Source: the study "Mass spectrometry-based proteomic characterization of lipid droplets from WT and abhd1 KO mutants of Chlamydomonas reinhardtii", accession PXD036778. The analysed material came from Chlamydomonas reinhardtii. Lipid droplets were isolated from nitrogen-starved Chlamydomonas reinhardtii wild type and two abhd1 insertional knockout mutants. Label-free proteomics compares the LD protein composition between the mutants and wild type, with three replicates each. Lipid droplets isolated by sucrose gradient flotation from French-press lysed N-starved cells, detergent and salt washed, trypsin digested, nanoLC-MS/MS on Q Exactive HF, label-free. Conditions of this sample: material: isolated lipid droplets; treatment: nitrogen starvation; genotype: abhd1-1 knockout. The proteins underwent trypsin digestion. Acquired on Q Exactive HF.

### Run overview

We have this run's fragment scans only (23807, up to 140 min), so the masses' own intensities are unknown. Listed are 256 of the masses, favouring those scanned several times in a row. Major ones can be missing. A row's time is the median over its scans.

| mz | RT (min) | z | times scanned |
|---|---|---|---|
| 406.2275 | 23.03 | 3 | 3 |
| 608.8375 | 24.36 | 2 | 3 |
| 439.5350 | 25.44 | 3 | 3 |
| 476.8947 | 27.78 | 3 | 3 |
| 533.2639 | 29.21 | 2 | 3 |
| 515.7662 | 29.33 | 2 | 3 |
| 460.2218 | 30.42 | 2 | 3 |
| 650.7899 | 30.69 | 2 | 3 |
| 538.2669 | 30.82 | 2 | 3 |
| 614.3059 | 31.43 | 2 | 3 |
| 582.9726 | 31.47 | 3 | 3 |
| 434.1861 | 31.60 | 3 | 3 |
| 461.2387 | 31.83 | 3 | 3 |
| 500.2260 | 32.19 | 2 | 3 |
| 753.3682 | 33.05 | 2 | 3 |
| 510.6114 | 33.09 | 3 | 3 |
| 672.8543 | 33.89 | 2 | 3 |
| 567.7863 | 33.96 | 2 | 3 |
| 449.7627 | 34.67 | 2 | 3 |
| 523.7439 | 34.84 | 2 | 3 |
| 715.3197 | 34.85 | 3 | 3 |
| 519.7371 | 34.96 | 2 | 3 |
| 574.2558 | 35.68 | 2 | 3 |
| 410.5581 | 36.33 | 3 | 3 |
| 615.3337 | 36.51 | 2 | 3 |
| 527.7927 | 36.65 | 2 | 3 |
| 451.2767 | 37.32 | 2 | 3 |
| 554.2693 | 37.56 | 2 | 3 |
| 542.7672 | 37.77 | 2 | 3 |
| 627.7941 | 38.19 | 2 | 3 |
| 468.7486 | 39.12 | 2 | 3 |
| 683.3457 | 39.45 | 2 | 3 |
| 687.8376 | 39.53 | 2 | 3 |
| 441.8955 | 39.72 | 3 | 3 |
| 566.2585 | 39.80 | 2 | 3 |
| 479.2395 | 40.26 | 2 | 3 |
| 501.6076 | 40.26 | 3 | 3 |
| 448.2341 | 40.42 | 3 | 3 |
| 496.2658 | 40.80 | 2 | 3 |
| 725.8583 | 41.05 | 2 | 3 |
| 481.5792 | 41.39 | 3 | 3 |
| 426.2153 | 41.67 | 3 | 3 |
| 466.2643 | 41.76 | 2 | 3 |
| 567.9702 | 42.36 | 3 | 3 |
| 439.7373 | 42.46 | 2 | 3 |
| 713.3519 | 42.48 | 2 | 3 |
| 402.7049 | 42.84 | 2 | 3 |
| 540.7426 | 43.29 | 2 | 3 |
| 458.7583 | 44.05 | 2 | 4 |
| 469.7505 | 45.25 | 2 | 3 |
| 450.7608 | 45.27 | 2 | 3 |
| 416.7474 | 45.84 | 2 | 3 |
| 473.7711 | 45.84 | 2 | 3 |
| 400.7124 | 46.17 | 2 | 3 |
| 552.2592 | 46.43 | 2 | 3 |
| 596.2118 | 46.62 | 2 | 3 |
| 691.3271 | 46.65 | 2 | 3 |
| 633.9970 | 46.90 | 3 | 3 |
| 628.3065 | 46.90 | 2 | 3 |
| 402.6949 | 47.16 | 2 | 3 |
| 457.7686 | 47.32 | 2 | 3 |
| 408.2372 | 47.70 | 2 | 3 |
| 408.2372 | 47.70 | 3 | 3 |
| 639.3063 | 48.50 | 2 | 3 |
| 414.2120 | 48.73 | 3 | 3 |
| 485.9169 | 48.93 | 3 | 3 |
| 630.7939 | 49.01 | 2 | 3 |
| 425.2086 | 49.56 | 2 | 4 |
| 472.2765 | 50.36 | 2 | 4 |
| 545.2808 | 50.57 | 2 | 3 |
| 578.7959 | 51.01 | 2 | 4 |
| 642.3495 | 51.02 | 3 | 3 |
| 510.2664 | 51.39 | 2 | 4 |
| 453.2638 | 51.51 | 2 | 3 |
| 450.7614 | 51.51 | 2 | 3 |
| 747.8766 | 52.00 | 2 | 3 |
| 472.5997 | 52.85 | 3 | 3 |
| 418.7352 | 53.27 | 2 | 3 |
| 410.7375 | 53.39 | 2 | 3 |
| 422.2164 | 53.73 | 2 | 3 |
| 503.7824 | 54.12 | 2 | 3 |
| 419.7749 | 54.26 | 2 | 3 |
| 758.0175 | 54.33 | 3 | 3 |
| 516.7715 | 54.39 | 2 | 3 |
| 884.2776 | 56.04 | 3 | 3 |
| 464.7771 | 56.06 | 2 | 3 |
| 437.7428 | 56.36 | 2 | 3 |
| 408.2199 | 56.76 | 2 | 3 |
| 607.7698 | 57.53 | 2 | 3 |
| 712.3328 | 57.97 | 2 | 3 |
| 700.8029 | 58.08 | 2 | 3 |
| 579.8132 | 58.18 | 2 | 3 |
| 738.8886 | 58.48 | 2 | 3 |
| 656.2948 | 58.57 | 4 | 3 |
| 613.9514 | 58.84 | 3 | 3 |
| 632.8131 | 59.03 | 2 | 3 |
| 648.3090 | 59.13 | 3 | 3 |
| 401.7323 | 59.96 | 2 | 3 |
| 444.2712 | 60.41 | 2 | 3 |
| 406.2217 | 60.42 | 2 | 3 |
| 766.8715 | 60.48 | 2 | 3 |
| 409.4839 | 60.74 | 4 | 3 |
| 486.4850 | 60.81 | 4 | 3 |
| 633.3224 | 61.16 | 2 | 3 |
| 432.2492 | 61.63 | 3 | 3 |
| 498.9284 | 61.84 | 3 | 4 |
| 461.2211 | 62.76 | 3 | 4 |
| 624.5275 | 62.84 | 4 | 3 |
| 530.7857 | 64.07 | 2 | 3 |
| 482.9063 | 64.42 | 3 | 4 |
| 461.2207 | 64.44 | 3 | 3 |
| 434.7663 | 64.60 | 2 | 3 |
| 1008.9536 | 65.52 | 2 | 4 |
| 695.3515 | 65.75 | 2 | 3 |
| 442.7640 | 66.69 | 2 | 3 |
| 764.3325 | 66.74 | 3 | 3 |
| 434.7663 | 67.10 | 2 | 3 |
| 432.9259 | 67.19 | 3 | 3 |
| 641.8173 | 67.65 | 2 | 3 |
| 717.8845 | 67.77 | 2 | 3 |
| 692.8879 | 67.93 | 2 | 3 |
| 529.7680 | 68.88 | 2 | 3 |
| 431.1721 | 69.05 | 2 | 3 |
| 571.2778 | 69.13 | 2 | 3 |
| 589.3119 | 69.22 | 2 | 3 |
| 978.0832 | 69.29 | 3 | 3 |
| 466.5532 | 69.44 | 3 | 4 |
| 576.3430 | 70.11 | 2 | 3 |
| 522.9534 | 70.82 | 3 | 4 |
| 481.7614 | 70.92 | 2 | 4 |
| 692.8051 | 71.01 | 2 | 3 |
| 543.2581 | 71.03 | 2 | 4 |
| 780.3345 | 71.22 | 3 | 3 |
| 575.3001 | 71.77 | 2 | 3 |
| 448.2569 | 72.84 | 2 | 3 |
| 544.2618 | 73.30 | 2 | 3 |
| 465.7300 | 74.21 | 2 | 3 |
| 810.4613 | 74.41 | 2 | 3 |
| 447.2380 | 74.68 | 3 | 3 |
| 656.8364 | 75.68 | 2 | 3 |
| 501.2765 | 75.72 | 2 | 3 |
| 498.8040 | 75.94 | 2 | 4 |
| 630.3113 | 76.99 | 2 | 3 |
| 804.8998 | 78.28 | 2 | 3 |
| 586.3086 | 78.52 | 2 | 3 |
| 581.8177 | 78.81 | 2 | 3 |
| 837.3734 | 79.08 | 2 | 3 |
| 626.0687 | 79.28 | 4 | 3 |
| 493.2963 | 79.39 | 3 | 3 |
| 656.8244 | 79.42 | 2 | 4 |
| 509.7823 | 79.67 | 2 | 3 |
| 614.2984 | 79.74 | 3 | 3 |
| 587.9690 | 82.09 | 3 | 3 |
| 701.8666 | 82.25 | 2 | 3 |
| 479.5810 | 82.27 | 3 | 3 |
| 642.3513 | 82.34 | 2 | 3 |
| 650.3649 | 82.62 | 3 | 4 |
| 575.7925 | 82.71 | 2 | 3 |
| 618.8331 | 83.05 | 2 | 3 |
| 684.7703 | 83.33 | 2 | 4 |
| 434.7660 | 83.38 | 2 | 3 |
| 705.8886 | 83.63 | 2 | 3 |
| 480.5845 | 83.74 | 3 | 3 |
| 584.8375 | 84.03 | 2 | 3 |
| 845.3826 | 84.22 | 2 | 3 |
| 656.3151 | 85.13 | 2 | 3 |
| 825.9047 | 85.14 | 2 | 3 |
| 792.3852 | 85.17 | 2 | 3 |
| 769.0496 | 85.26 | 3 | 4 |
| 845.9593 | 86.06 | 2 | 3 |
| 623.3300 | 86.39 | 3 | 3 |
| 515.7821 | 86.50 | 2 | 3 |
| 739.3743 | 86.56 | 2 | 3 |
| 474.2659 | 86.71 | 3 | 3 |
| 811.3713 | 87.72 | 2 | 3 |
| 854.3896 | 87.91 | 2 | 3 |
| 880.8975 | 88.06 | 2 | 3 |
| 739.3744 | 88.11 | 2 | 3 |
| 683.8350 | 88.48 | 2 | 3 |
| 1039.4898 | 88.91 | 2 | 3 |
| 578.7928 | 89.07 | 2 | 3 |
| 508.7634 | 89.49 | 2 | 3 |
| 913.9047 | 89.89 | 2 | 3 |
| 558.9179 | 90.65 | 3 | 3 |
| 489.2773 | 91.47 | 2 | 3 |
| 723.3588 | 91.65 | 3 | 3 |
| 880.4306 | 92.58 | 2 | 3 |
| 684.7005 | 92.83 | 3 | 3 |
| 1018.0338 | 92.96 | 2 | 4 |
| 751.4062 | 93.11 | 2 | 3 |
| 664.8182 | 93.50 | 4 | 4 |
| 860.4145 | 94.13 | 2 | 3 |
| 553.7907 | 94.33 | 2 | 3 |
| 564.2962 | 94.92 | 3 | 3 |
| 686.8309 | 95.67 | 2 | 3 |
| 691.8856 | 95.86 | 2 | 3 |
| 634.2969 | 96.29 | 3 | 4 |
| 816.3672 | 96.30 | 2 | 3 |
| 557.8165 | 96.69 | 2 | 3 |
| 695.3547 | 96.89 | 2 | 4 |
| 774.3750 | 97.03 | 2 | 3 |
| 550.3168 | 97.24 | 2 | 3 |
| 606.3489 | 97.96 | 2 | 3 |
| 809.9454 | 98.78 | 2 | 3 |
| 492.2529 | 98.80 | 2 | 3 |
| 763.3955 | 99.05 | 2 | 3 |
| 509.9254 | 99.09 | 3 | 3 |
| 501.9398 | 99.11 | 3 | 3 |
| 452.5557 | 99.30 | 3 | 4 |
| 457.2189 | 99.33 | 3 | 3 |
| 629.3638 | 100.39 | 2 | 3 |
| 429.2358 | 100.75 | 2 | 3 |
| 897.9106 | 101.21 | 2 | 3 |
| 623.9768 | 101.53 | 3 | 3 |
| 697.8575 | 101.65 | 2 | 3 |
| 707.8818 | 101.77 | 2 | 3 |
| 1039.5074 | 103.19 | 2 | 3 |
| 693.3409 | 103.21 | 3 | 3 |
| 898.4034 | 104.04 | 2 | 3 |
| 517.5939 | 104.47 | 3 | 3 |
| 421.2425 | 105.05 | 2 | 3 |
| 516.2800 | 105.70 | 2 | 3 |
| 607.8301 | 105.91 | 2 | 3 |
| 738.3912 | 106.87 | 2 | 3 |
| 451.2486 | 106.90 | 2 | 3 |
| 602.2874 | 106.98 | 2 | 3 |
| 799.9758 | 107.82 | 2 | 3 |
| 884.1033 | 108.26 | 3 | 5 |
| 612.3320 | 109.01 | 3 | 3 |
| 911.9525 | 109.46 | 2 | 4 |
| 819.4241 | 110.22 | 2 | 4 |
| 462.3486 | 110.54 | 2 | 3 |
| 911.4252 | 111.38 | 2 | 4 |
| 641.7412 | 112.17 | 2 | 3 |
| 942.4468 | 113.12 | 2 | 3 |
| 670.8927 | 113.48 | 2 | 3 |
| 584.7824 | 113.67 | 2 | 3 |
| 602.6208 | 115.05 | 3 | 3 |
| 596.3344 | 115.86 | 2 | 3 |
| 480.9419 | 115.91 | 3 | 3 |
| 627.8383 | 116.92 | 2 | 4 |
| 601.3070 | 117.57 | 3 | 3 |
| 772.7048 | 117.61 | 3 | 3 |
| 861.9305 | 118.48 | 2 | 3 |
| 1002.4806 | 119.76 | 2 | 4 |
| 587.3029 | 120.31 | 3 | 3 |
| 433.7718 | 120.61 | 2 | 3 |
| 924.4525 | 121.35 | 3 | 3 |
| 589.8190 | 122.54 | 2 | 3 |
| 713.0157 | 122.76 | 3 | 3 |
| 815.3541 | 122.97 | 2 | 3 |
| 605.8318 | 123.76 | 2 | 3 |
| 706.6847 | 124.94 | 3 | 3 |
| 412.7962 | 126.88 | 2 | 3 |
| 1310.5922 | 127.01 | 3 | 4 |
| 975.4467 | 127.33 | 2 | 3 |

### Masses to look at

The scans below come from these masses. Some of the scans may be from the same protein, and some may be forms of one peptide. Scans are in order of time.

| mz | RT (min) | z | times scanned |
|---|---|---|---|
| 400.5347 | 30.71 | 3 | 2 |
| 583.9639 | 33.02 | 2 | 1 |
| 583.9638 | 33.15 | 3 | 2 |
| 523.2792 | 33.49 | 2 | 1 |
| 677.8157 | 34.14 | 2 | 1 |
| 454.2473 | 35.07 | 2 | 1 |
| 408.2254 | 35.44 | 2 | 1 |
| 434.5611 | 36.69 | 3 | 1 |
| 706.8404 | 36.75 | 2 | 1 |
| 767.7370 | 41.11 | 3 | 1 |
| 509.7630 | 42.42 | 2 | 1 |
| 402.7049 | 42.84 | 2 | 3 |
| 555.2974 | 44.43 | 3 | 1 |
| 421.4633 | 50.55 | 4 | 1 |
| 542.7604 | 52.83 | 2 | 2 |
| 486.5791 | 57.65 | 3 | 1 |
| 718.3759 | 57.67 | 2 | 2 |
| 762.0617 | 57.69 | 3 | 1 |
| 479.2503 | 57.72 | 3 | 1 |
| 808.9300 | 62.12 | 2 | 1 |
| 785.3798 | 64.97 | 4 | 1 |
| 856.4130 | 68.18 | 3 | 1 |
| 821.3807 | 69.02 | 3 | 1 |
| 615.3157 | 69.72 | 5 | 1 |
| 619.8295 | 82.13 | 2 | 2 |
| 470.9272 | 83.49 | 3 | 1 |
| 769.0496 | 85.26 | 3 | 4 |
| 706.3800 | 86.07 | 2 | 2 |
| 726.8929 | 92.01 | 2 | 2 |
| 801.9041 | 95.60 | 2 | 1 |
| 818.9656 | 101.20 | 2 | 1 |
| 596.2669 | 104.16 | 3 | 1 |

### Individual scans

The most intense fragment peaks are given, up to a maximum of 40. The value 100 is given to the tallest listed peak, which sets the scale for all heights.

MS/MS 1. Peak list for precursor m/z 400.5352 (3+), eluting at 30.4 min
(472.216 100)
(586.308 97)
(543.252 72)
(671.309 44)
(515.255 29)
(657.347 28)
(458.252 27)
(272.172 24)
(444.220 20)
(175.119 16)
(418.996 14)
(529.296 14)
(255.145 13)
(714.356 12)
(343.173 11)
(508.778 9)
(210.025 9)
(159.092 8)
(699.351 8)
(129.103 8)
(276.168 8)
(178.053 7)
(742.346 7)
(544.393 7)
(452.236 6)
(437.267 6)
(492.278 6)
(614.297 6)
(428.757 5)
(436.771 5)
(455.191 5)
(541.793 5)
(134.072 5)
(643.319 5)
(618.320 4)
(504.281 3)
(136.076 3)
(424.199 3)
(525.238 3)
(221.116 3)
Interpreted peaks: 159.092 -> Imm-W, 175.119 -> y1+, 221.116 -> y3-NH3++, 255.145 -> y2-NH3+, 272.172 -> y2+, 343.173 -> b3+, 444.220 -> a4+, 455.191 -> b4-NH3+, 458.252 -> y3+, 472.216 -> b4+, 515.255 -> a5+, 525.238 -> b5-H2O+, 543.252 -> b5+, 586.308 -> y5+, 643.319 -> a7+, 657.347 -> y6+, 671.309 -> b7+, 714.356 -> a8+, 742.346 -> b8+
Peptide: RGEEAAGAWPR (high, 99%)
Source protein: Seipin (CHLRE_17g723850v5, A0A2K3CQH2)

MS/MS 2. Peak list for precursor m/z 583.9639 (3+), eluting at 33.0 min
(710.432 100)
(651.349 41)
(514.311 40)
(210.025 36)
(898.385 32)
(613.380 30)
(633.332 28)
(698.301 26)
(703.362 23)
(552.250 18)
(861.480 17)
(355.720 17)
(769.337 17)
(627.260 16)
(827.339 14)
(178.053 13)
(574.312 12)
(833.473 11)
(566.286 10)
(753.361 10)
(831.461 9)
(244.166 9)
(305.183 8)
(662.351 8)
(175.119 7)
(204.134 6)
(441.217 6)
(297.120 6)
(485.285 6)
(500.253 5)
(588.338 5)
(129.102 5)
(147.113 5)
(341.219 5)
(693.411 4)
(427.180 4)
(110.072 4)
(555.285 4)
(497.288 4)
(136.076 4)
Interpreted peaks: 129.102 -> y1-H2O+, 147.113 -> y1+, 244.166 -> y2+, 355.720 -> y7++, 427.180 -> internal PAEE, 497.288 -> y5-NH3+, 514.311 -> y5+, 613.380 -> y6+, 627.260 -> b6+, 693.411 -> y7-NH3+, 698.301 -> b7+, 710.432 -> y7+, 769.337 -> b8+, 898.385 -> b9+
Peptide: APAEEEAAEAAPVGGRPK (high, 99%)
Source protein: Seipin (CHLRE_17g723850v5, A0A2K3CQH2)

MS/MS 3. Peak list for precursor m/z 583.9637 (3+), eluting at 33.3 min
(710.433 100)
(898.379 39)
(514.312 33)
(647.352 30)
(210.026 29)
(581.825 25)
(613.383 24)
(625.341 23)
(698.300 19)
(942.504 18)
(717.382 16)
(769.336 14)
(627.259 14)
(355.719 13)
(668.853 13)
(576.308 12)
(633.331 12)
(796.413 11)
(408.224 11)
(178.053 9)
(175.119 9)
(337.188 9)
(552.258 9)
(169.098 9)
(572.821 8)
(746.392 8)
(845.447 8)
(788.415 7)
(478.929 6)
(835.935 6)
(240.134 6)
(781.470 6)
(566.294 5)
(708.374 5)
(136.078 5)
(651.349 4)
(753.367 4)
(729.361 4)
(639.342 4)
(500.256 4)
Same precursor as scan 2 and at about the same time. Shared peaks include that scan's b6+, b7+, b8+, b9+, y5+, y6+, y7+ and y7++.
Interpreted peaks: 169.098 -> b2+, 240.134 -> b3+, 355.719 -> y7++, 514.312 -> y5+, 613.383 -> y6+, 627.259 -> b6+, 698.300 -> b7+, 710.433 -> y7+, 769.336 -> b8+, 781.470 -> y8+, 898.379 -> b9+
Peptide: APAEEEAAEAAPVGGRPK (high, 99%)
Source protein: Seipin (CHLRE_17g723850v5, A0A2K3CQH2)

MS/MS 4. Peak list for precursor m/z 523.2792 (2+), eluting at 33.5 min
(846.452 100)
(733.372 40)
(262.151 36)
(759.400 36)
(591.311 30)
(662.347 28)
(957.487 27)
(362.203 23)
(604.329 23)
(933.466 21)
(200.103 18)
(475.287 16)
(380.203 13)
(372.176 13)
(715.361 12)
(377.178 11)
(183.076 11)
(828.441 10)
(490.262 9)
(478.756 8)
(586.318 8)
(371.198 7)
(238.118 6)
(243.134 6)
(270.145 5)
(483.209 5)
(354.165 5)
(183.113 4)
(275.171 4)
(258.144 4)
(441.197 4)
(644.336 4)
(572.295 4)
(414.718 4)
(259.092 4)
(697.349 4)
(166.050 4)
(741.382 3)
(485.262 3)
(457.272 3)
Interpreted peaks: 183.076 -> b2-NH3+, 200.103 -> b2+, 243.134 -> internal LE, 258.144 -> y2-NH3+, 259.092 -> internal EE, 275.171 -> y2+, 354.165 -> internal LEE-H2O, 362.203 -> y3+, 372.176 -> internal LEE, 457.272 -> y4-H2O+, 475.287 -> y4+, 478.756 -> y8-H2O++, 485.262 -> internal LEEL, 586.318 -> y5-H2O+, 604.329 -> y5+, 715.361 -> y6-H2O+, 733.372 -> y6+, 828.441 -> y7-H2O+, 846.452 -> y7+, 957.487 -> y8-NH3+
Peptide: AQLEELSQK (high, 99%)
Source protein: 3-dehydrosphinganine reductase (CHLRE_17g702750v5, A0A2K3CP34)

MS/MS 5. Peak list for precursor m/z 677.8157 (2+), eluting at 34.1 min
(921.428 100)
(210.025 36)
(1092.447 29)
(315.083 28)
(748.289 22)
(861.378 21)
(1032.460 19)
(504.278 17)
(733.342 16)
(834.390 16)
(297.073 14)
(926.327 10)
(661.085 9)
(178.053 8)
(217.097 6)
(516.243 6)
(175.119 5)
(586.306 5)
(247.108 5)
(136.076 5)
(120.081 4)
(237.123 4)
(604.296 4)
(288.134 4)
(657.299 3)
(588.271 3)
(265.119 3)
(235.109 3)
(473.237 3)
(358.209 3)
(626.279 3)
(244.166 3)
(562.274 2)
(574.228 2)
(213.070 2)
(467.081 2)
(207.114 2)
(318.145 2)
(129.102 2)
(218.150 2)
Interpreted peaks: 120.081 -> Imm-F, 175.119 -> y1+, 207.114 -> a2+, 217.097 -> b2-H2O+, 235.109 -> b2+, 288.134 -> b3-H2O+, 504.278 -> y4+, 516.243 -> y9-H2O++, 733.342 -> y6+, 834.390 -> y7+, 921.428 -> y8+, 1032.460 -> y9-NH3+
Peptide: FSAQSTNDSLER (high, 99%)
Source protein: PNPLA domain-containing protein (CHLRE_17g699100v5, A0A2K3CNU4)

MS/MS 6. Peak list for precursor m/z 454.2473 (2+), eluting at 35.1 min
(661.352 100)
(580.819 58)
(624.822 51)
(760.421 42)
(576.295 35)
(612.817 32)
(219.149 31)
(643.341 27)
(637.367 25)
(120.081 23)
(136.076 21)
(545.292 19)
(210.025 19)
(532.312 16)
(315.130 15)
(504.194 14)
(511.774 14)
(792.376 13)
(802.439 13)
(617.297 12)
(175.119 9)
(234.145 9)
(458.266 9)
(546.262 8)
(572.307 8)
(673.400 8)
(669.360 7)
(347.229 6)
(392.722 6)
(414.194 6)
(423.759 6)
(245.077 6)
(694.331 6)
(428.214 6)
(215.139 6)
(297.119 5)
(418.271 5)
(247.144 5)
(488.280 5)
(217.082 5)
Interpreted peaks: 120.081 -> Imm-F, 219.149 -> a2+, 234.145 -> y2+, 247.144 -> b2+, 297.119 -> internal ENA-H2O, 315.130 -> internal ENA, 347.229 -> y3+, 418.271 -> y4+, 428.214 -> internal ENAL, 532.312 -> y5+, 643.341 -> y6-H2O+, 661.352 -> y6+, 760.421 -> y7+
Peptide: FVENALSK (high, 99%)
Source protein: FAD-binding domain-containing protein (CHLRE_16g690431v5, A8JAG1)

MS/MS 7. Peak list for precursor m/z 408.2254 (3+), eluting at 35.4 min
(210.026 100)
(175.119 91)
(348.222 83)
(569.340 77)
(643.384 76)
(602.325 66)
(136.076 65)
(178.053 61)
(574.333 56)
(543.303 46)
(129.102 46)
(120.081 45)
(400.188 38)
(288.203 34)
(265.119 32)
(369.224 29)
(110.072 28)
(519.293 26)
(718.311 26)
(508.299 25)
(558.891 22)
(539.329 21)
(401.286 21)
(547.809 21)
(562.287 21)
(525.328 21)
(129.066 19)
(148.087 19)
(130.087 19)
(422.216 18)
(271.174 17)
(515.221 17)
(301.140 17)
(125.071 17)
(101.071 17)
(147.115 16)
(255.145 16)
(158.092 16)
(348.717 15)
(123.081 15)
Interpreted peaks: 101.071 -> a2+, 129.066 -> b2+, 158.092 -> a3+, 175.119 -> y1+, 255.145 -> y2-NH3+, 348.222 -> y6++, 508.299 -> y4-NH3+, 519.293 -> y10++, 525.328 -> y4+, 547.809 -> y11++
Peptide: GAGGAVDGLPRPR (medium, 70%) or other (very low, 30%)
Source protein: PNPLA domain-containing protein (CHLRE_17g699100v5, A0A2K3CNU4), if the peptide is right

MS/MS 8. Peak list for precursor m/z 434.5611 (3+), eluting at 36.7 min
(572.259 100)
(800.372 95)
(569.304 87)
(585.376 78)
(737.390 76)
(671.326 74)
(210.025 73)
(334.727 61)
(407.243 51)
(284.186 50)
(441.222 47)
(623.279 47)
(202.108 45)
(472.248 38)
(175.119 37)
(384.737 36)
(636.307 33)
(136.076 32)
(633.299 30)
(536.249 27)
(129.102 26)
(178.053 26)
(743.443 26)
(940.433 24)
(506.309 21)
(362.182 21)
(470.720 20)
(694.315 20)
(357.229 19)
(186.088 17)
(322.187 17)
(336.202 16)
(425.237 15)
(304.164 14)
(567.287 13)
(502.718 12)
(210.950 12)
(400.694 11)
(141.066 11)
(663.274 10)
Interpreted peaks: 136.076 -> Imm-Y, 175.119 -> y1+, 336.202 -> b3+, 407.243 -> b4+, 441.222 -> b8++, 472.248 -> y4-CH4SO+, 506.309 -> b5+, 536.249 -> y4+, 569.304 -> y5-CH4SO+, 633.299 -> y5+
Peptide: VVHAVYPDM[Oxidation]VR (high, 99%)
Source protein: 3-dehydrosphinganine reductase (CHLRE_17g702750v5, A0A2K3CP34)

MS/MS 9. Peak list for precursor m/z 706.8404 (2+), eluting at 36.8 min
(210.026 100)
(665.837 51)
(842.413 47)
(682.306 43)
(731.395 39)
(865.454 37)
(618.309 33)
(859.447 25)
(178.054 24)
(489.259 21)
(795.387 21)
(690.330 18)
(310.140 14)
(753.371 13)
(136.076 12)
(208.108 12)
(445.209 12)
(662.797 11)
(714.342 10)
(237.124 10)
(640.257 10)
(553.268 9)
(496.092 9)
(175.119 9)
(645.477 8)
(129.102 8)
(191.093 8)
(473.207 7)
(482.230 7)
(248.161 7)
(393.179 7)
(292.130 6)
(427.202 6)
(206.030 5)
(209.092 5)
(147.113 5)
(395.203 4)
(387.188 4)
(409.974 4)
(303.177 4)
Interpreted peaks: 129.102 -> y1-H2O+, 136.076 -> Imm-Y, 147.113 -> y1+, 208.108 -> b2-H2O+, 209.092 -> b2-NH3+, 248.161 -> y2+, 310.140 -> b3-NH3+, 393.179 -> internal TYQ, 395.203 -> y3+, 473.207 -> b4-NH3+, 482.230 -> y4+, 553.268 -> y5+, 618.309 -> y6-CH4SO+, 682.306 -> y6+, 714.342 -> b6-NH3+, 731.395 -> y7-CH4SO+, 795.387 -> y7+, 842.413 -> b7-H2O+
Peptide: QPTYQIEASM[Oxidation]TK (high, 99%)
Source protein: NADH dehydrogenase [ubiquinone] 1 alpha subcomplex subunit 12 (CHLRE_11g467767v5, Q6UP31)

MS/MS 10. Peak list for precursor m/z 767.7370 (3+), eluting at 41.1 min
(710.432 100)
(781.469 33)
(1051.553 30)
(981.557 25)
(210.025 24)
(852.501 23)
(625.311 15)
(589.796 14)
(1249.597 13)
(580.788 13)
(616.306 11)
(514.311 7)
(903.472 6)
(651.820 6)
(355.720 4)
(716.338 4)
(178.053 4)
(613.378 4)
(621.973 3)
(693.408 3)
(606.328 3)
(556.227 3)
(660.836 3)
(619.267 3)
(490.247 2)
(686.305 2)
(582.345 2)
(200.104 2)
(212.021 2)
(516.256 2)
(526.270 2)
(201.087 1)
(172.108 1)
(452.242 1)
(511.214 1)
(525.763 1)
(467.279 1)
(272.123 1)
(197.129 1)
Against scan 2, this peptide measures about 551.32 Da heavier. Recurring here: that scan's y5+, y6+, y7+ and y7++.
Interpreted peaks: 172.108 -> a2+, 197.129 -> internal PV, 200.104 -> b2+, 201.087 -> internal AE, 272.123 -> internal EAA, 355.720 -> y7++, 452.242 -> b9-NH3++, 514.311 -> y5+, 556.227 -> internal PAEEE, 580.788 -> b11-H2O++, 589.796 -> b11++, 606.328 -> b6-NH3+, 613.378 -> y6+, 616.306 -> b12-H2O++, 625.311 -> b12++, 651.820 -> b13-H2O++, 660.836 -> b13++, 693.408 -> y7-NH3+, 710.432 -> y7+, 716.338 -> b14-H2O++, 781.469 -> y8+, 852.501 -> y9+, 903.472 -> b9-NH3+, 981.557 -> y10+, 1051.553 -> y21++
Peptide: QAPVRAPAEEEAAEAAPVGGRPK (fairly high, 90%)
Source protein: Seipin (CHLRE_17g723850v5, A0A2K3CQH2)

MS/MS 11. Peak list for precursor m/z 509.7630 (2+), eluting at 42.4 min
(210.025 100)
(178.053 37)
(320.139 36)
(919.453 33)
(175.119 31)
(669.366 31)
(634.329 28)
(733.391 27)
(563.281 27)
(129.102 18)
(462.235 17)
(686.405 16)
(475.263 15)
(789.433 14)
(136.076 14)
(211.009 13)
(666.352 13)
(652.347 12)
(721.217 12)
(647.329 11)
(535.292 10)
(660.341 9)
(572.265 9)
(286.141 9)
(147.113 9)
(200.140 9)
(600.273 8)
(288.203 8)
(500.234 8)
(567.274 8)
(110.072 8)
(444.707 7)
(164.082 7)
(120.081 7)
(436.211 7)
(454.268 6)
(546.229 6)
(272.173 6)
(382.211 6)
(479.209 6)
Interpreted peaks: 129.102 -> a2+, 147.113 -> y1+, 286.141 -> b3+, 462.235 -> y3+, 563.281 -> y4+, 634.329 -> y5+, 733.391 -> y6+, 919.453 -> y8+
Peptide: VGEVATWEK (high, 99%)
Source protein: PNPLA domain-containing protein (CHLRE_17g699100v5, A0A2K3CNU4)

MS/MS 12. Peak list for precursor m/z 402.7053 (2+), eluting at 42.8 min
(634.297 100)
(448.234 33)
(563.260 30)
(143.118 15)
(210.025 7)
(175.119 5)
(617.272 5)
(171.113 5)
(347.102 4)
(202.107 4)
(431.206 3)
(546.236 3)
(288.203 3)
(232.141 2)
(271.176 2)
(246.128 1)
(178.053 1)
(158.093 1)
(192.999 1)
Interpreted peaks: 143.118 -> a2+, 158.093 -> y1-NH3+, 171.113 -> b2+, 175.119 -> y1+, 271.176 -> y2-NH3+, 288.203 -> y2+, 347.102 -> internal ADC[Carbamidomethyl], 431.206 -> y3-NH3+, 448.234 -> y3+, 546.236 -> y4-NH3+, 563.260 -> y4+, 617.272 -> y5-NH3+, 634.297 -> y5+
Peptide: GLADC[Carbamidomethyl]LR (high, 99%)
Source protein: 3-dehydrosphinganine reductase (CHLRE_17g702750v5, A0A2K3CP34)

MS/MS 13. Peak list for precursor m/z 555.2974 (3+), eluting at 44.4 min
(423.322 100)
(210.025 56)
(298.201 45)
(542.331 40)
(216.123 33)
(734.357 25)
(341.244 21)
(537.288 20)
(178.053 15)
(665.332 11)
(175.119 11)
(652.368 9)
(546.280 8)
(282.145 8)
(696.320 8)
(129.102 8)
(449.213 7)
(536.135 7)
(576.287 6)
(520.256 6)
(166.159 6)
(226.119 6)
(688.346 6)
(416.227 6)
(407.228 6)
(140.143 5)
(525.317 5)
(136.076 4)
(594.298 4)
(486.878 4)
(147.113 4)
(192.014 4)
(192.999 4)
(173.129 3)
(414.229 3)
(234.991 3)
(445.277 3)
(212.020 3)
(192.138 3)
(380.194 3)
Interpreted peaks: 129.102 -> y1-H2O+, 147.113 -> y1+, 226.119 -> internal PGA, 445.277 -> y5+, 449.213 -> b4-NH3+, 520.256 -> b5-NH3+, 542.331 -> y6+, 576.287 -> b6-H2O+, 594.298 -> b6+, 665.332 -> b7+, 734.357 -> b8-H2O+
Peptide: QHTVAGASLEQPGALGK (fairly high, 90%)
Source protein: intramembrane prenyl-peptidase Rce1 (CHLRE_01g042150v5, A0A2K3E7G3)

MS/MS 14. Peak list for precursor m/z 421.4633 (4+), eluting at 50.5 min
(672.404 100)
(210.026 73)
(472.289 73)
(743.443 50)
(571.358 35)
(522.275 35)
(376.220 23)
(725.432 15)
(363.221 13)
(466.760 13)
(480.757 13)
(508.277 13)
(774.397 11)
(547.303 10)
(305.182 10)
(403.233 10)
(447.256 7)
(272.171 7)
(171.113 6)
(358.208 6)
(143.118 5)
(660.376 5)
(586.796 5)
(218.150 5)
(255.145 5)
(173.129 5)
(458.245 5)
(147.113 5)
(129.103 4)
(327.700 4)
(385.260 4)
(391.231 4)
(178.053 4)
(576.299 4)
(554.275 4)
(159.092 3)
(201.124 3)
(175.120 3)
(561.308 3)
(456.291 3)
Interpreted peaks: 129.103 -> y1-H2O+, 147.113 -> y1+, 159.092 -> Imm-W, 201.124 -> y2-NH3+, 218.150 -> y2+, 305.182 -> y3+, 358.208 -> y4-H2O+, 376.220 -> y4+, 447.256 -> y5+, 480.757 -> b8++, 547.303 -> b4+, 554.275 -> b9++, 576.299 -> y6+
Peptide: RFDKLWGGM[Oxidation]EAASAK (high, 99%)
Source protein: 3-dehydrosphinganine reductase (CHLRE_17g702750v5, A0A2K3CP34)

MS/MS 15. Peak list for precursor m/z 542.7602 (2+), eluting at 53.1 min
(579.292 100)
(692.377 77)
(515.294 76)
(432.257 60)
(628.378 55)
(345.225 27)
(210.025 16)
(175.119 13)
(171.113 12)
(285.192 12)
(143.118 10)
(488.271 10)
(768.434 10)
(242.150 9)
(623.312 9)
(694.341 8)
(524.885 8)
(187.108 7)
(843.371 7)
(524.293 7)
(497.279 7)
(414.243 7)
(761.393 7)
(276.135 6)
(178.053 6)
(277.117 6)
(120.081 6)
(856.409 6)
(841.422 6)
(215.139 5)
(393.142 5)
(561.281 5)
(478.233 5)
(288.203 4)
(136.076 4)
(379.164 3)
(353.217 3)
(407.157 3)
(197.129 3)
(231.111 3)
Interpreted peaks: 143.118 -> a2+, 171.113 -> b2+, 175.119 -> y1+, 242.150 -> b3+, 288.203 -> y2+, 345.225 -> y3+, 393.142 -> b4+, 407.157 -> internal AAC[Trioxidation]L, 414.243 -> y4-H2O+, 432.257 -> y4+, 515.294 -> y5-CH4SO+, 561.281 -> y5-H2O+, 579.292 -> y5+, 628.378 -> y6-CH4SO+, 692.377 -> y6+, 843.371 -> y7+
Peptide: VAAC[Trioxidation]LM[Oxidation]SGIR (fairly high, 90%)
Source protein: 3-dehydrosphinganine reductase (CHLRE_17g702750v5, A0A2K3CP34)

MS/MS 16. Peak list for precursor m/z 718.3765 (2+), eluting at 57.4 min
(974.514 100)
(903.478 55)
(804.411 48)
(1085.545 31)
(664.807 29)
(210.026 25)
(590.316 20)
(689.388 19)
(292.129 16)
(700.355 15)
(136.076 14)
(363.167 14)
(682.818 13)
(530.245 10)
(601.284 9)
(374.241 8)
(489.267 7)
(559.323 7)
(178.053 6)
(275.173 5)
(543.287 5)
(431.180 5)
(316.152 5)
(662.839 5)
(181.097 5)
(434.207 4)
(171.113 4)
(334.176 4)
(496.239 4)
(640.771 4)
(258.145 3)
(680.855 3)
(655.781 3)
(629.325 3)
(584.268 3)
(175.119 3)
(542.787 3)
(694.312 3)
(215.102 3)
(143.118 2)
Interpreted peaks: 136.076 -> Imm-Y, 143.118 -> a2+, 171.113 -> b2+, 215.102 -> internal VD, 258.145 -> y2-NH3+, 275.173 -> y2+, 292.129 -> internal YQ, 316.152 -> internal DVT, 334.176 -> b3+, 363.167 -> internal AYQ, 374.241 -> y3+, 431.180 -> internal DVTD, 434.207 -> internal AYQA, 489.267 -> y4+, 542.787 -> y10-H2O++, 590.316 -> y5+, 689.388 -> y6+, 804.411 -> y7+, 903.478 -> y8+, 974.514 -> y9+, 1085.545 -> y10-NH3+
Peptide: VAYQAVDVTDVQK (high, 99%)
Source protein: 3-dehydrosphinganine reductase (CHLRE_17g702750v5, A0A2K3CP34)

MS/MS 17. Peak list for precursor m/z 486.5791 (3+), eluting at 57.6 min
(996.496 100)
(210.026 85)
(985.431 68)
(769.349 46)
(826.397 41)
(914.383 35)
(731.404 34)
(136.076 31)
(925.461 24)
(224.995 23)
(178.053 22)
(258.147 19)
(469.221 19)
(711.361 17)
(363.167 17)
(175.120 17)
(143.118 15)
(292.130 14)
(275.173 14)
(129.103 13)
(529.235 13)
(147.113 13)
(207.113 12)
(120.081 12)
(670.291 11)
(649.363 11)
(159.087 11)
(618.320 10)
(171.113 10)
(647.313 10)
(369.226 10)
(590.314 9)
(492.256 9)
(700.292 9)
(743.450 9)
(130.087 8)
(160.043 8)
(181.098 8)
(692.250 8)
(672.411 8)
Compared with scan 16, this peptide measures about 21.98 Da heavier. Shared peaks include that scan's b2+, y2+ and y5+. Moved by the same mass: scan 16's y7+ to 826.397, y8+ to 925.461, y9+ to 996.496.
Interpreted peaks: 129.103 -> y1-H2O+, 130.087 -> y1-NH3+, 136.076 -> Imm-Y, 143.118 -> a2+, 147.113 -> y1+, 171.113 -> b2+, 258.147 -> y2-NH3+, 275.173 -> y2+, 363.167 -> internal AYQ, 590.314 -> y5+, 769.349 -> b7+, 826.397 -> y7+, 925.461 -> y8+, 996.496 -> y9+
Peptide: VAYQAVDVTDVQK and a sodium ion in place of a proton (+21.982 Da), position not fixed by the fragments (fairly high, 90%)
Source protein: 3-dehydrosphinganine reductase (CHLRE_17g702750v5, A0A2K3CP34)

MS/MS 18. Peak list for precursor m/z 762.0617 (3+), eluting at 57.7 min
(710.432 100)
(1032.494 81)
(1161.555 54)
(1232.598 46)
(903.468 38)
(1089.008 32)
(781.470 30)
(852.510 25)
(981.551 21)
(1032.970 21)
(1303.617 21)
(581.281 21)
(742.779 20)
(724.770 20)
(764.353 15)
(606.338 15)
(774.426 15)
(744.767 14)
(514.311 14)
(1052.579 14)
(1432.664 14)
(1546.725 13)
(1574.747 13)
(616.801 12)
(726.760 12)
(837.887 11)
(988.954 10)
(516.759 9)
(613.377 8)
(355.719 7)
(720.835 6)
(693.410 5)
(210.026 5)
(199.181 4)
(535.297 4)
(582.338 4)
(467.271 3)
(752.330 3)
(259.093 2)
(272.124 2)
Compared with scan 10, this peptide measures about 17.03 Da lighter. Shared peaks include scan 10's y5+, y6+, y7+, y7++, y8+, y9+ and y10+. Moved by the same mass, divided by the ion's charge: that scan's b11++ to 581.281, b12++ to 616.801.
Interpreted peaks: 259.093 -> internal EE, 272.124 -> internal EAA, 355.719 -> y7++, 467.271 -> internal PVGGR, 514.311 -> y5+, 516.759 -> b10++, 535.297 -> b5+, 581.281 -> b11++, 606.338 -> b6+, 613.377 -> y6+, 616.801 -> b12++, 693.410 -> y7-NH3+, 710.432 -> y7+, 774.426 -> b8+, 781.470 -> y8+, 852.510 -> y9+, 903.468 -> b9+, 981.551 -> y10+, 1052.579 -> y11+, 1161.555 -> b11+, 1232.598 -> b12+, 1303.617 -> b13+, 1432.664 -> b14+, 1574.747 -> b16+
Peptide: [Gln->pyro-Glu]-QAPVRAPAEEEAAEAAPVGGRPK (high, 99%)
Source protein: Seipin (CHLRE_17g723850v5, A0A2K3CQH2)

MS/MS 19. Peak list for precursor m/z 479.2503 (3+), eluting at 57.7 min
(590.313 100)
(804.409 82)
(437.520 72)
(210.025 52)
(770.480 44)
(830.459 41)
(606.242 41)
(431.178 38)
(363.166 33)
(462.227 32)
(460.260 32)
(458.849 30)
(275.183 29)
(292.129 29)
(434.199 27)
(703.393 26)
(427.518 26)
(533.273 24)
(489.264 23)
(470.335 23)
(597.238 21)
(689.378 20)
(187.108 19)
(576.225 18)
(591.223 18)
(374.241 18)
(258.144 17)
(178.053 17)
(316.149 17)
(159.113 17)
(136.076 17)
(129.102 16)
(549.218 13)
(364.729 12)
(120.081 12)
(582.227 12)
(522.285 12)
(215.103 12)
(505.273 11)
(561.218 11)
Same neutral mass as scan 16, in a different charge state and at about the same time. Recurring here: that scan's y3+, y4+, y5+, y6+ and y7+.
Interpreted peaks: 129.102 -> y1-H2O+, 136.076 -> Imm-Y, 258.144 -> y2-NH3+, 316.149 -> internal DVT, 363.166 -> internal AYQ, 374.241 -> y3+, 431.178 -> internal DVTD, 434.199 -> internal AYQA, 462.227 -> b4+, 489.264 -> y4+, 505.273 -> a5+, 533.273 -> b5+, 590.313 -> y5+, 689.378 -> y6+, 804.409 -> y7+
Peptide: VAYQAVDVTDVQK (high, 99%)
Source protein: 3-dehydrosphinganine reductase (CHLRE_17g702750v5, A0A2K3CP34)

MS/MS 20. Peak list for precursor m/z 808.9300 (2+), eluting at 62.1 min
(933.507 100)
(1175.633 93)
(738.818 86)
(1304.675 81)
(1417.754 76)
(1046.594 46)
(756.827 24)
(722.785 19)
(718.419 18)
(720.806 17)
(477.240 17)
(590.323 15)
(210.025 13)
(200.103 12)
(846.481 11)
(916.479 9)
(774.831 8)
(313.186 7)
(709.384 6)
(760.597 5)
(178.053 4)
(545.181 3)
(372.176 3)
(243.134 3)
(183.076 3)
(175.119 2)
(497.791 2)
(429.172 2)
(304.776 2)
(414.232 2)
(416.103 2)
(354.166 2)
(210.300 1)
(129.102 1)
Against scan 4, the neutral mass is about 571.30 Da heavier. The peaks in common include that scan's b2+. Moved by the same mass: that scan's y2+ to 846.481 (y8+ here), y3+ to 933.507 (y9+ here), y4+ to 1046.594 (y10+ here), y5+ to 1175.633 (y11+ here), y6+ to 1304.675 (y12+ here).
Interpreted peaks: 175.119 -> y1+, 183.076 -> b2-NH3+, 200.103 -> b2+, 243.134 -> internal LE, 313.186 -> b3+, 354.166 -> internal LEE-H2O, 372.176 -> internal LEE, 477.240 -> y5+, 590.323 -> y6+, 709.384 -> y13++, 718.419 -> y7+, 846.481 -> y8+, 916.479 -> y9-NH3+, 933.507 -> y9+, 1046.594 -> y10+, 1175.633 -> y11+, 1304.675 -> y12+, 1417.754 -> y13+
Peptide: AQLEELSQKLGTGSR (high, 99%)
Source protein: 3-dehydrosphinganine reductase (CHLRE_17g702750v5, A0A2K3CP34)

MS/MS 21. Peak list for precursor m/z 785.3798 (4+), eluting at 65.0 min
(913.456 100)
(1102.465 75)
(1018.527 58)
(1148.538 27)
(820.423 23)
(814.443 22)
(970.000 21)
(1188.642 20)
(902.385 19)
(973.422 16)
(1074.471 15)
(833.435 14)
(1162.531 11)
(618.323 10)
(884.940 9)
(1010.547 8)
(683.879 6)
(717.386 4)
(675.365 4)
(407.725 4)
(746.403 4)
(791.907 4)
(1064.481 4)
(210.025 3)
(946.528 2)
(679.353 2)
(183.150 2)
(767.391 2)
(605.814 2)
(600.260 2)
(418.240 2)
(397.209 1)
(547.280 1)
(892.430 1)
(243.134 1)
Interpreted peaks: 397.209 -> internal EPIG, 407.725 -> y8++, 418.240 -> y4+, 547.280 -> y5+, 600.260 -> b11++, 618.323 -> y6+, 675.365 -> y13-NH3++, 679.353 -> y20+++, 683.879 -> y13++, 717.386 -> y7+, 791.907 -> y15++, 814.443 -> y8+, 820.423 -> y16++, 884.940 -> y17++, 902.385 -> b8+, 913.456 -> y18++, 970.000 -> y19++, 973.422 -> b9+, 1010.547 -> y10+, 1018.527 -> y20++, 1064.481 -> b20++, 1074.471 -> a10+, 1102.465 -> b10+, 1162.531 -> b22++
Peptide: GVEERSEDAEPIGEGSEAREPVPVAESVGR as its M+1 isotope (high, 99%)
Source protein: Seipin (CHLRE_17g723850v5, A0A2K3CQH2)

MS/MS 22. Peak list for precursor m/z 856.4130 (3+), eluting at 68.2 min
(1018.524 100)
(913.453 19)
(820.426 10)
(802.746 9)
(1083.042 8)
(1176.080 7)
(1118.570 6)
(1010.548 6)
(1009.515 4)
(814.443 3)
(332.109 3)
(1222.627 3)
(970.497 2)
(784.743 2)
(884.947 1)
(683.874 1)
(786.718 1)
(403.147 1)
Interpreted peaks: 332.109 -> b3+, 403.147 -> b4+, 683.874 -> y13++, 814.443 -> y8+, 820.426 -> y16++, 884.947 -> y17++, 913.453 -> y18++, 1009.515 -> y20-H2O++, 1018.524 -> y20++, 1083.042 -> y21++, 1118.570 -> y22++, 1176.080 -> y23++
Peptide: SEDAEPIGEGSEAREPVPVAESVGR (fairly high, 90%)
Source protein: Seipin (CHLRE_17g723850v5, A0A2K3CQH2)

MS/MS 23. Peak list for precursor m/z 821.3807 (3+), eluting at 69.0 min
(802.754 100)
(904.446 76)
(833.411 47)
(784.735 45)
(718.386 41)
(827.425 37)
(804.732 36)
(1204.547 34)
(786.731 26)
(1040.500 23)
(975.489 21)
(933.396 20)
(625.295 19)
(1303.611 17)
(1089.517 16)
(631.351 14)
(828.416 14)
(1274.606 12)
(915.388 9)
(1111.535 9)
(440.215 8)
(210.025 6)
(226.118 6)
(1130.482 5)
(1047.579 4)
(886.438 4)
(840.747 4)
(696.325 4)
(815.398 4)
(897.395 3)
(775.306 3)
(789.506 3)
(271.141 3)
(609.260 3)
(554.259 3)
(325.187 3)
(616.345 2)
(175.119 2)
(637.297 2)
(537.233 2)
Interpreted peaks: 175.119 -> y1+, 226.118 -> internal PQ, 325.187 -> internal PQV, 440.215 -> internal PQVD, 554.259 -> internal PQVDN, 625.295 -> internal PQVDNA, 631.351 -> y7+, 718.386 -> y8+, 815.398 -> y9-H2O+, 833.411 -> y9+, 886.438 -> y10-H2O+, 904.446 -> y10+, 915.388 -> b9-H2O+, 933.396 -> b9+, 975.489 -> y11+, 1089.517 -> y12+, 1204.547 -> y13+, 1303.611 -> y14+
Peptide: VGTSEC[Carbamidomethyl]DLAPQVDNAADSGSAAAVR as its M+1 isotope (fairly high, 90%)
Source protein: Seipin (CHLRE_17g723850v5, A0A2K3CQH2)

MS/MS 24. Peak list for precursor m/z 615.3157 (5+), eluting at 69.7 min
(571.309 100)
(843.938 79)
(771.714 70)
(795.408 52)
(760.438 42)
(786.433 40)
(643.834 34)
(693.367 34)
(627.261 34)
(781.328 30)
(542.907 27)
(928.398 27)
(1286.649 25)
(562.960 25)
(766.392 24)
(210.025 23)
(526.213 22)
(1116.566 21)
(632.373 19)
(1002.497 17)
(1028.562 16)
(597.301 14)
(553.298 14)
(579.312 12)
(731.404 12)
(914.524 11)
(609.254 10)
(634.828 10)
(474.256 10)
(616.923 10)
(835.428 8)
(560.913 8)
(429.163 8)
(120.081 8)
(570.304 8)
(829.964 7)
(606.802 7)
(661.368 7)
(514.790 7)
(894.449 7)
Interpreted peaks: 120.081 -> Imm-F, 429.163 -> internal PDTD, 474.256 -> y4+, 514.790 -> y9++, 526.213 -> internal PPDTD, 553.298 -> y5-H2O+, 562.960 -> y15+++, 570.304 -> y10-H2O++, 571.309 -> y5+, 579.312 -> y10++, 627.261 -> internal PPDTDT, 632.373 -> b6+, 634.828 -> y11-H2O++, 643.834 -> y11++, 693.367 -> y12++, 760.438 -> b7+, 771.714 -> y21+++, 786.433 -> y7+, 795.408 -> y14++, 835.428 -> b16-H2O++, 843.938 -> y15++, 894.449 -> y16++, 914.524 -> y8+, 1002.497 -> y18++, 1028.562 -> y9+, 1286.649 -> y11+
Peptide: VKVSFAQPPDTDTPGFVEENKSKPPETK (high, 99%)
Source protein: 3-dehydrosphinganine reductase (CHLRE_17g702750v5, A0A2K3CP34)

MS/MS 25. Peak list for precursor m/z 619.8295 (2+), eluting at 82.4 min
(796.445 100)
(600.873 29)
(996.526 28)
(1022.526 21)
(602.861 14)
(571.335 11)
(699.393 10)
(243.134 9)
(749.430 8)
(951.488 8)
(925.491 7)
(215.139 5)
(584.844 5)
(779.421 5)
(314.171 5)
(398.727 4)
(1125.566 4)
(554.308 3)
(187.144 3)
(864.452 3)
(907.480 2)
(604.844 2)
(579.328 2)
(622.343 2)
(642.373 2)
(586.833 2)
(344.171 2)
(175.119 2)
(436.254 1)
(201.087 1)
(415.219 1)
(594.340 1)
Interpreted peaks: 175.119 -> y1+, 201.087 -> internal EA, 215.139 -> a2+, 243.134 -> b2+, 314.171 -> b3+, 344.171 -> y2-NH3+, 398.727 -> y7++, 436.254 -> internal PGAPL, 554.308 -> y4-NH3+, 571.335 -> y4+, 642.373 -> y5+, 699.393 -> y6+, 779.421 -> y7-NH3+, 796.445 -> y7+, 907.480 -> y8-H2O+, 925.491 -> y8+, 996.526 -> y9+, 1125.566 -> y10+
Peptide: LEAEPGAPLWR (high, 99%)
Source protein: Phospholipid/glycerol acyltransferase domain-containing protein (CHLRE_10g460350v5, A0A2K3DBU6)
Likely also present: TIASDGIAGLYR (2+), giving 579.328 -> y5+, 749.430 -> y7+, 864.452 -> y8+, 951.488 -> y9+, 1022.526 -> y10+

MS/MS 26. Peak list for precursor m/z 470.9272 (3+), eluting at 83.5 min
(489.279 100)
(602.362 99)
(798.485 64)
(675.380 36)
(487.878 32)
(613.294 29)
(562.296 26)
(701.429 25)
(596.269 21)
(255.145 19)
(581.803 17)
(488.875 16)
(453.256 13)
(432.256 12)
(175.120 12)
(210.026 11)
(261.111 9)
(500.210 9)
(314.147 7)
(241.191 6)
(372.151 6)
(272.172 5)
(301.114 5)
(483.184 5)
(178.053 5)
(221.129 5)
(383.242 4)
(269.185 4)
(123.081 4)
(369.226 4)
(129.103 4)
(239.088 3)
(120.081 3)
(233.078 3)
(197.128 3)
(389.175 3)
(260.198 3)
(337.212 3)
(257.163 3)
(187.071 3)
Interpreted peaks: 175.120 -> y1+, 187.071 -> b2+, 197.128 -> internal PV, 257.163 -> y2-NH3+, 301.114 -> b3+, 314.147 -> internal NAQ, 372.151 -> b4+, 432.256 -> y4+, 483.184 -> b5-NH3+, 489.279 -> y5+, 500.210 -> b5+, 596.269 -> b6-NH3+, 602.362 -> y6+, 613.294 -> b6+, 701.429 -> y7+, 798.485 -> y8+
Peptide: ADNAQLPVIGSAVR (high, 99%)
Source protein: Phospholipid/glycerol acyltransferase domain-containing protein (CHLRE_10g460350v5, A0A2K3DBU6)

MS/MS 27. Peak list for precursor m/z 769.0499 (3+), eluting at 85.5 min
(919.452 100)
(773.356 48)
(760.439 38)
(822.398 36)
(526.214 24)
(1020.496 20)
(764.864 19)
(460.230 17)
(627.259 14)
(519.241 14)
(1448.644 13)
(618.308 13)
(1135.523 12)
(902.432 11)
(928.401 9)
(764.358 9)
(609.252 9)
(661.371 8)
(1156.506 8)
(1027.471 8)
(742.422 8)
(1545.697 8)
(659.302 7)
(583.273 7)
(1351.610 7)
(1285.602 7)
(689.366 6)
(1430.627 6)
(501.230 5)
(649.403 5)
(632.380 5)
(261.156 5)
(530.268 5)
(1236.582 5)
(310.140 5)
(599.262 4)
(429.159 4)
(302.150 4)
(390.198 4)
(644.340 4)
Relative to scan 24, this peptide measures about 767.41 Da lighter. The peaks in common include scan 24's b6+ and b7+. Moved by the same mass, divided by the ion's charge: scan 24's y11+ to 519.241 (y4+ here), y15++ to 460.230 (y8++ here).
Interpreted peaks: 261.156 -> y2+, 302.150 -> internal PGF, 310.140 -> internal PPD, 390.198 -> y3+, 429.159 -> internal PDTD, 460.230 -> y8++, 501.230 -> y4-H2O+, 519.241 -> y4+, 526.214 -> internal PPDTD, 618.308 -> y5+, 627.259 -> internal PPDTDT, 632.380 -> b6+, 659.302 -> internal PGFVEE, 742.422 -> b7-H2O+, 760.439 -> b7+, 764.358 -> y14-H2O++, 773.356 -> y14++, 822.398 -> y7+, 902.432 -> y8-NH3+, 919.452 -> y8+, 1020.496 -> y9+, 1135.523 -> y10+, 1236.582 -> y11+, 1351.610 -> y12+, 1430.627 -> y13-H2O+, 1448.644 -> y13+, 1545.697 -> y14+
Peptide: VKVSFAQPPDTDTPGFVEENK (high, 99%)
Source protein: 3-dehydrosphinganine reductase (CHLRE_17g702750v5, A0A2K3CP34)

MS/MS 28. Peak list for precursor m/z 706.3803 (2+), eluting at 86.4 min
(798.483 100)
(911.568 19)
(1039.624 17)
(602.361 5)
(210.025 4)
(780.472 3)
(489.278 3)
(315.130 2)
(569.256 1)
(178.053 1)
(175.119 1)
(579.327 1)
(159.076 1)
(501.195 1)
Relative to scan 26, the neutral mass is about 0.99 Da heavier. The peaks in common include scan 26's y1+, y5+, y6+ and y8+. Shifted by that mass: that scan's b5+ to 501.195.
Interpreted peaks: 159.076 -> a2+, 175.119 -> y1+, 315.130 -> internal N[Deamidated]AQ, 489.278 -> y5+, 501.195 -> b5+, 602.361 -> y6+, 780.472 -> y8-H2O+, 798.483 -> y8+, 911.568 -> y9+, 1039.624 -> y10+
Peptide: ADN[Deamidated]AQLPVIGSAVR (medium, 80%) or other (very low, 20%)
Source protein: Phospholipid/glycerol acyltransferase domain-containing protein (CHLRE_10g460350v5, A0A2K3DBU6), if the peptide is right

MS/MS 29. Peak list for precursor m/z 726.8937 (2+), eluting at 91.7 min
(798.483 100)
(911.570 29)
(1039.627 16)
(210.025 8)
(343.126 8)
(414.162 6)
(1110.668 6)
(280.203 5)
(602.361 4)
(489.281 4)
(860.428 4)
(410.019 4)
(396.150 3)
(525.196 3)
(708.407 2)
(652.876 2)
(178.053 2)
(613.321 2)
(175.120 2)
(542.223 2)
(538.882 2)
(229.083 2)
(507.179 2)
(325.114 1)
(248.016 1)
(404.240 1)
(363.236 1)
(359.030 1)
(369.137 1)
Compared with scan 26, the neutral mass is about 42.01 Da heavier. The peaks in common include scan 26's y1+, y5+, y6+ and y8+. Shifted by that mass: scan 26's b2+ to 229.083, b3+ to 343.126, b4+ to 414.162, b5+ to 542.223.
Interpreted peaks: 175.120 -> y1+, 229.083 -> b2+, 325.114 -> b3-H2O+, 343.126 -> b3+, 396.150 -> b4-H2O+, 414.162 -> b4+, 489.281 -> y5+, 525.196 -> b5-NH3+, 542.223 -> b5+, 602.361 -> y6+, 798.483 -> y8+, 911.570 -> y9+, 1039.627 -> y10+, 1110.668 -> y11+
Peptide: [Acetyl]-ADNAQLPVIGSAVR (medium, 80%) or other (very low, 20%)
Source protein: Phospholipid/glycerol acyltransferase domain-containing protein (CHLRE_10g460350v5, A0A2K3DBU6), if the peptide is right

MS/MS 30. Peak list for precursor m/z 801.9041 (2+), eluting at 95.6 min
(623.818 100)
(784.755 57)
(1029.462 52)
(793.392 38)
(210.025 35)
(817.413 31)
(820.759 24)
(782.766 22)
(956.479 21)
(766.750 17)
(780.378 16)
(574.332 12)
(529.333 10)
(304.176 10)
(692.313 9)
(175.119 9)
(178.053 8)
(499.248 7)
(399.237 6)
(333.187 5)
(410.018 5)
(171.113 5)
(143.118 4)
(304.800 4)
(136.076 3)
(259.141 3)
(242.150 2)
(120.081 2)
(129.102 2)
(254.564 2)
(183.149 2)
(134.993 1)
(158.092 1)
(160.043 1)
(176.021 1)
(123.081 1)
Interpreted peaks: 143.118 -> a2+, 158.092 -> y1-NH3+, 171.113 -> b2+, 175.119 -> y1+, 242.150 -> b3+, 259.141 -> y2-NH3+, 333.187 -> y3+, 574.332 -> y5+, 623.818 -> y10++, 793.392 -> precursor-NH3++, 817.413 -> y7+, 956.479 -> y8-NH3+, 1029.462 -> b9+
Peptide: GLADC[Carbamidomethyl]LRNELQGTR (high, 99%)
Source protein: 3-dehydrosphinganine reductase (CHLRE_17g702750v5, A0A2K3CP34)

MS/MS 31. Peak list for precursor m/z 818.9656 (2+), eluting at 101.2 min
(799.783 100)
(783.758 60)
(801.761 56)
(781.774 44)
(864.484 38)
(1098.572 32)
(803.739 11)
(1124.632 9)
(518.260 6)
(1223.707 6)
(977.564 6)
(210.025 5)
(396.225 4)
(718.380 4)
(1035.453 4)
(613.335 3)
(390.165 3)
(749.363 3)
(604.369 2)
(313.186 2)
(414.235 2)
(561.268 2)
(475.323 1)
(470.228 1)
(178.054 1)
Interpreted peaks: 313.186 -> b3+, 396.225 -> b4-H2O+, 414.235 -> b4+, 475.323 -> y4+, 604.369 -> y5+, 864.484 -> y7+, 977.564 -> y8+, 1124.632 -> y9+, 1223.707 -> y10+
Peptide: ALQTVFIPYEKLSK (high, 99%)
Source protein: Phospholipid/glycerol acyltransferase domain-containing protein (CHLRE_10g460350v5, A0A2K3DBU6)

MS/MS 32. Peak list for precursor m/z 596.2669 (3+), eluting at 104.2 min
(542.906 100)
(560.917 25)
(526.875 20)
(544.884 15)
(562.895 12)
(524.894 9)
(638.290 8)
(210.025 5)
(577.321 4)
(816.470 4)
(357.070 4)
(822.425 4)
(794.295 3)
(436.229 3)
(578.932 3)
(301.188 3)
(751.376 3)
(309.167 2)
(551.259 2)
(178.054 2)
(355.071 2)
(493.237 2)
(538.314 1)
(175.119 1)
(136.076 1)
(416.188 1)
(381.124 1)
Interpreted peaks: 136.076 -> Imm-Y, 175.119 -> y1+, 381.124 -> b3+, 436.229 -> y3+, 551.259 -> y4+, 638.290 -> y5+, 751.376 -> y6+, 794.295 -> b6+
Peptide: C[Carbamidomethyl]GYFHEIELSDFNR (fairly high, 90%)
Source protein: 3-dehydrosphinganine reductase (CHLRE_17g702750v5, A0A2K3CP34)

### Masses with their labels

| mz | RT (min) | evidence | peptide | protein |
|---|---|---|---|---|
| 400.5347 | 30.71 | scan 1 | RGEEAAGAWPR | Seipin (A0A2K3CQH2) |
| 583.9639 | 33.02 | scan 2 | APAEEEAAEAAPVGGRPK | Seipin (A0A2K3CQH2) |
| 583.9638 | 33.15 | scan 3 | APAEEEAAEAAPVGGRPK | Seipin (A0A2K3CQH2) |
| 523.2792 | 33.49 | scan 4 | AQLEELSQK | 3-dehydrosphinganine reductase (A0A2K3CP34) |
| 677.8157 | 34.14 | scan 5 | FSAQSTNDSLER | PNPLA domain-containing protein (A0A2K3CNU4) |
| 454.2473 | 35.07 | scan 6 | FVENALSK | FAD-binding domain-containing protein (A8JAG1) |
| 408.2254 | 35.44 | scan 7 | GAGGAVDGLPRPR (uncertain) | PNPLA domain-containing protein (A0A2K3CNU4), if the peptide is right |
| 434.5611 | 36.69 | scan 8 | VVHAVYPDM[Oxidation]VR | 3-dehydrosphinganine reductase (A0A2K3CP34) |
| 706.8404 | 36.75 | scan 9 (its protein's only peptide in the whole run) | QPTYQIEASM[Oxidation]TK | NADH dehydrogenase [ubiquinone] 1 alpha subcomplex subunit 12 (Q6UP31) (rests on one peptide) |
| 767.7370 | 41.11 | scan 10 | QAPVRAPAEEEAAEAAPVGGRPK | Seipin (A0A2K3CQH2) |
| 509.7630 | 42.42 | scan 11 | VGEVATWEK | PNPLA domain-containing protein (A0A2K3CNU4) |
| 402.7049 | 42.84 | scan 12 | GLADC[Carbamidomethyl]LR | 3-dehydrosphinganine reductase (A0A2K3CP34) |
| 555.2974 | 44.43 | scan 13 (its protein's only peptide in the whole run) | QHTVAGASLEQPGALGK | intramembrane prenyl-peptidase Rce1 (A0A2K3E7G3) (rests on one peptide) |
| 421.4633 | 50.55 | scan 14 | RFDKLWGGM[Oxidation]EAASAK | 3-dehydrosphinganine reductase (A0A2K3CP34) |
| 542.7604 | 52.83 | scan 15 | VAAC[Trioxidation]LM[Oxidation]SGIR | 3-dehydrosphinganine reductase (A0A2K3CP34) |
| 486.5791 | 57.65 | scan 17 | VAYQAVDVTDVQK with a sodium ion in place of a proton (+21.982 Da) (unlocalised) | 3-dehydrosphinganine reductase (A0A2K3CP34) |
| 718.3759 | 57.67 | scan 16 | VAYQAVDVTDVQK | 3-dehydrosphinganine reductase (A0A2K3CP34) |
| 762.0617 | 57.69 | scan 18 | [Gln->pyro-Glu]-QAPVRAPAEEEAAEAAPVGGRPK | Seipin (A0A2K3CQH2) |
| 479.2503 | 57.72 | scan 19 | VAYQAVDVTDVQK | 3-dehydrosphinganine reductase (A0A2K3CP34) |
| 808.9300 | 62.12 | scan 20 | AQLEELSQKLGTGSR | 3-dehydrosphinganine reductase (A0A2K3CP34) |
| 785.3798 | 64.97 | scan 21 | GVEERSEDAEPIGEGSEAREPVPVAESVGR as its M+1 isotope | Seipin (A0A2K3CQH2) |
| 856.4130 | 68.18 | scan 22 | SEDAEPIGEGSEAREPVPVAESVGR | Seipin (A0A2K3CQH2) |
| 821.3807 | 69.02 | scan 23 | VGTSEC[Carbamidomethyl]DLAPQVDNAADSGSAAAVR as its M+1 isotope | Seipin (A0A2K3CQH2) |
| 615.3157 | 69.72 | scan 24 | VKVSFAQPPDTDTPGFVEENKSKPPETK | 3-dehydrosphinganine reductase (A0A2K3CP34) |
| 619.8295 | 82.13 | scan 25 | LEAEPGAPLWR | Phospholipid/glycerol acyltransferase domain-containing protein (A0A2K3DBU6) |
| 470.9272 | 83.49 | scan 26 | ADNAQLPVIGSAVR | Phospholipid/glycerol acyltransferase domain-containing protein (A0A2K3DBU6) |
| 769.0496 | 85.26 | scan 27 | VKVSFAQPPDTDTPGFVEENK | 3-dehydrosphinganine reductase (A0A2K3CP34) |
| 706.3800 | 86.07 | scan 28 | ADN[Deamidated]AQLPVIGSAVR (uncertain) | Phospholipid/glycerol acyltransferase domain-containing protein (A0A2K3DBU6), if the peptide is right |
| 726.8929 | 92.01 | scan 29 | [Acetyl]-ADNAQLPVIGSAVR (uncertain) | Phospholipid/glycerol acyltransferase domain-containing protein (A0A2K3DBU6), if the peptide is right |
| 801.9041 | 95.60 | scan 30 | GLADC[Carbamidomethyl]LRNELQGTR | 3-dehydrosphinganine reductase (A0A2K3CP34) |
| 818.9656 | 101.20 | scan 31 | ALQTVFIPYEKLSK | Phospholipid/glycerol acyltransferase domain-containing protein (A0A2K3DBU6) |
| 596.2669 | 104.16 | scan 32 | C[Carbamidomethyl]GYFHEIELSDFNR | 3-dehydrosphinganine reductase (A0A2K3CP34) |

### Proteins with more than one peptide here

- Scans 1, 2, 3, 10, 18, 21, 22 and 23: 6 peptides of Seipin (CHLRE_17g723850v5, A0A2K3CQH2). These scans cover residues 443-465, 477-506, 510-520 and 567-591 of its 600 residues.
- Scans 4, 8, 12, 14, 15, 16, 17, 19, 20, 24, 27, 30 and 32: 11 peptides of 3-dehydrosphinganine reductase (CHLRE_17g702750v5, A0A2K3CP34). These scans cover residues 52-79, 106-119, 131-141, 174-215, 230-239 and 302-316 of its 340 residues.
- Scans 5 and 11: 2 peptides of PNPLA domain-containing protein (CHLRE_17g699100v5, A0A2K3CNU4). These scans cover residues 321-332 and 448-456 of its 939 residues. Scan 7 may belong here too.
- Scans 25, 26 and 31: 3 peptides of Phospholipid/glycerol acyltransferase domain-containing protein (CHLRE_10g460350v5, A0A2K3DBU6). These scans cover residues 130-157 and 469-479 of its 581 residues. Scans 28 and 29 may belong here too.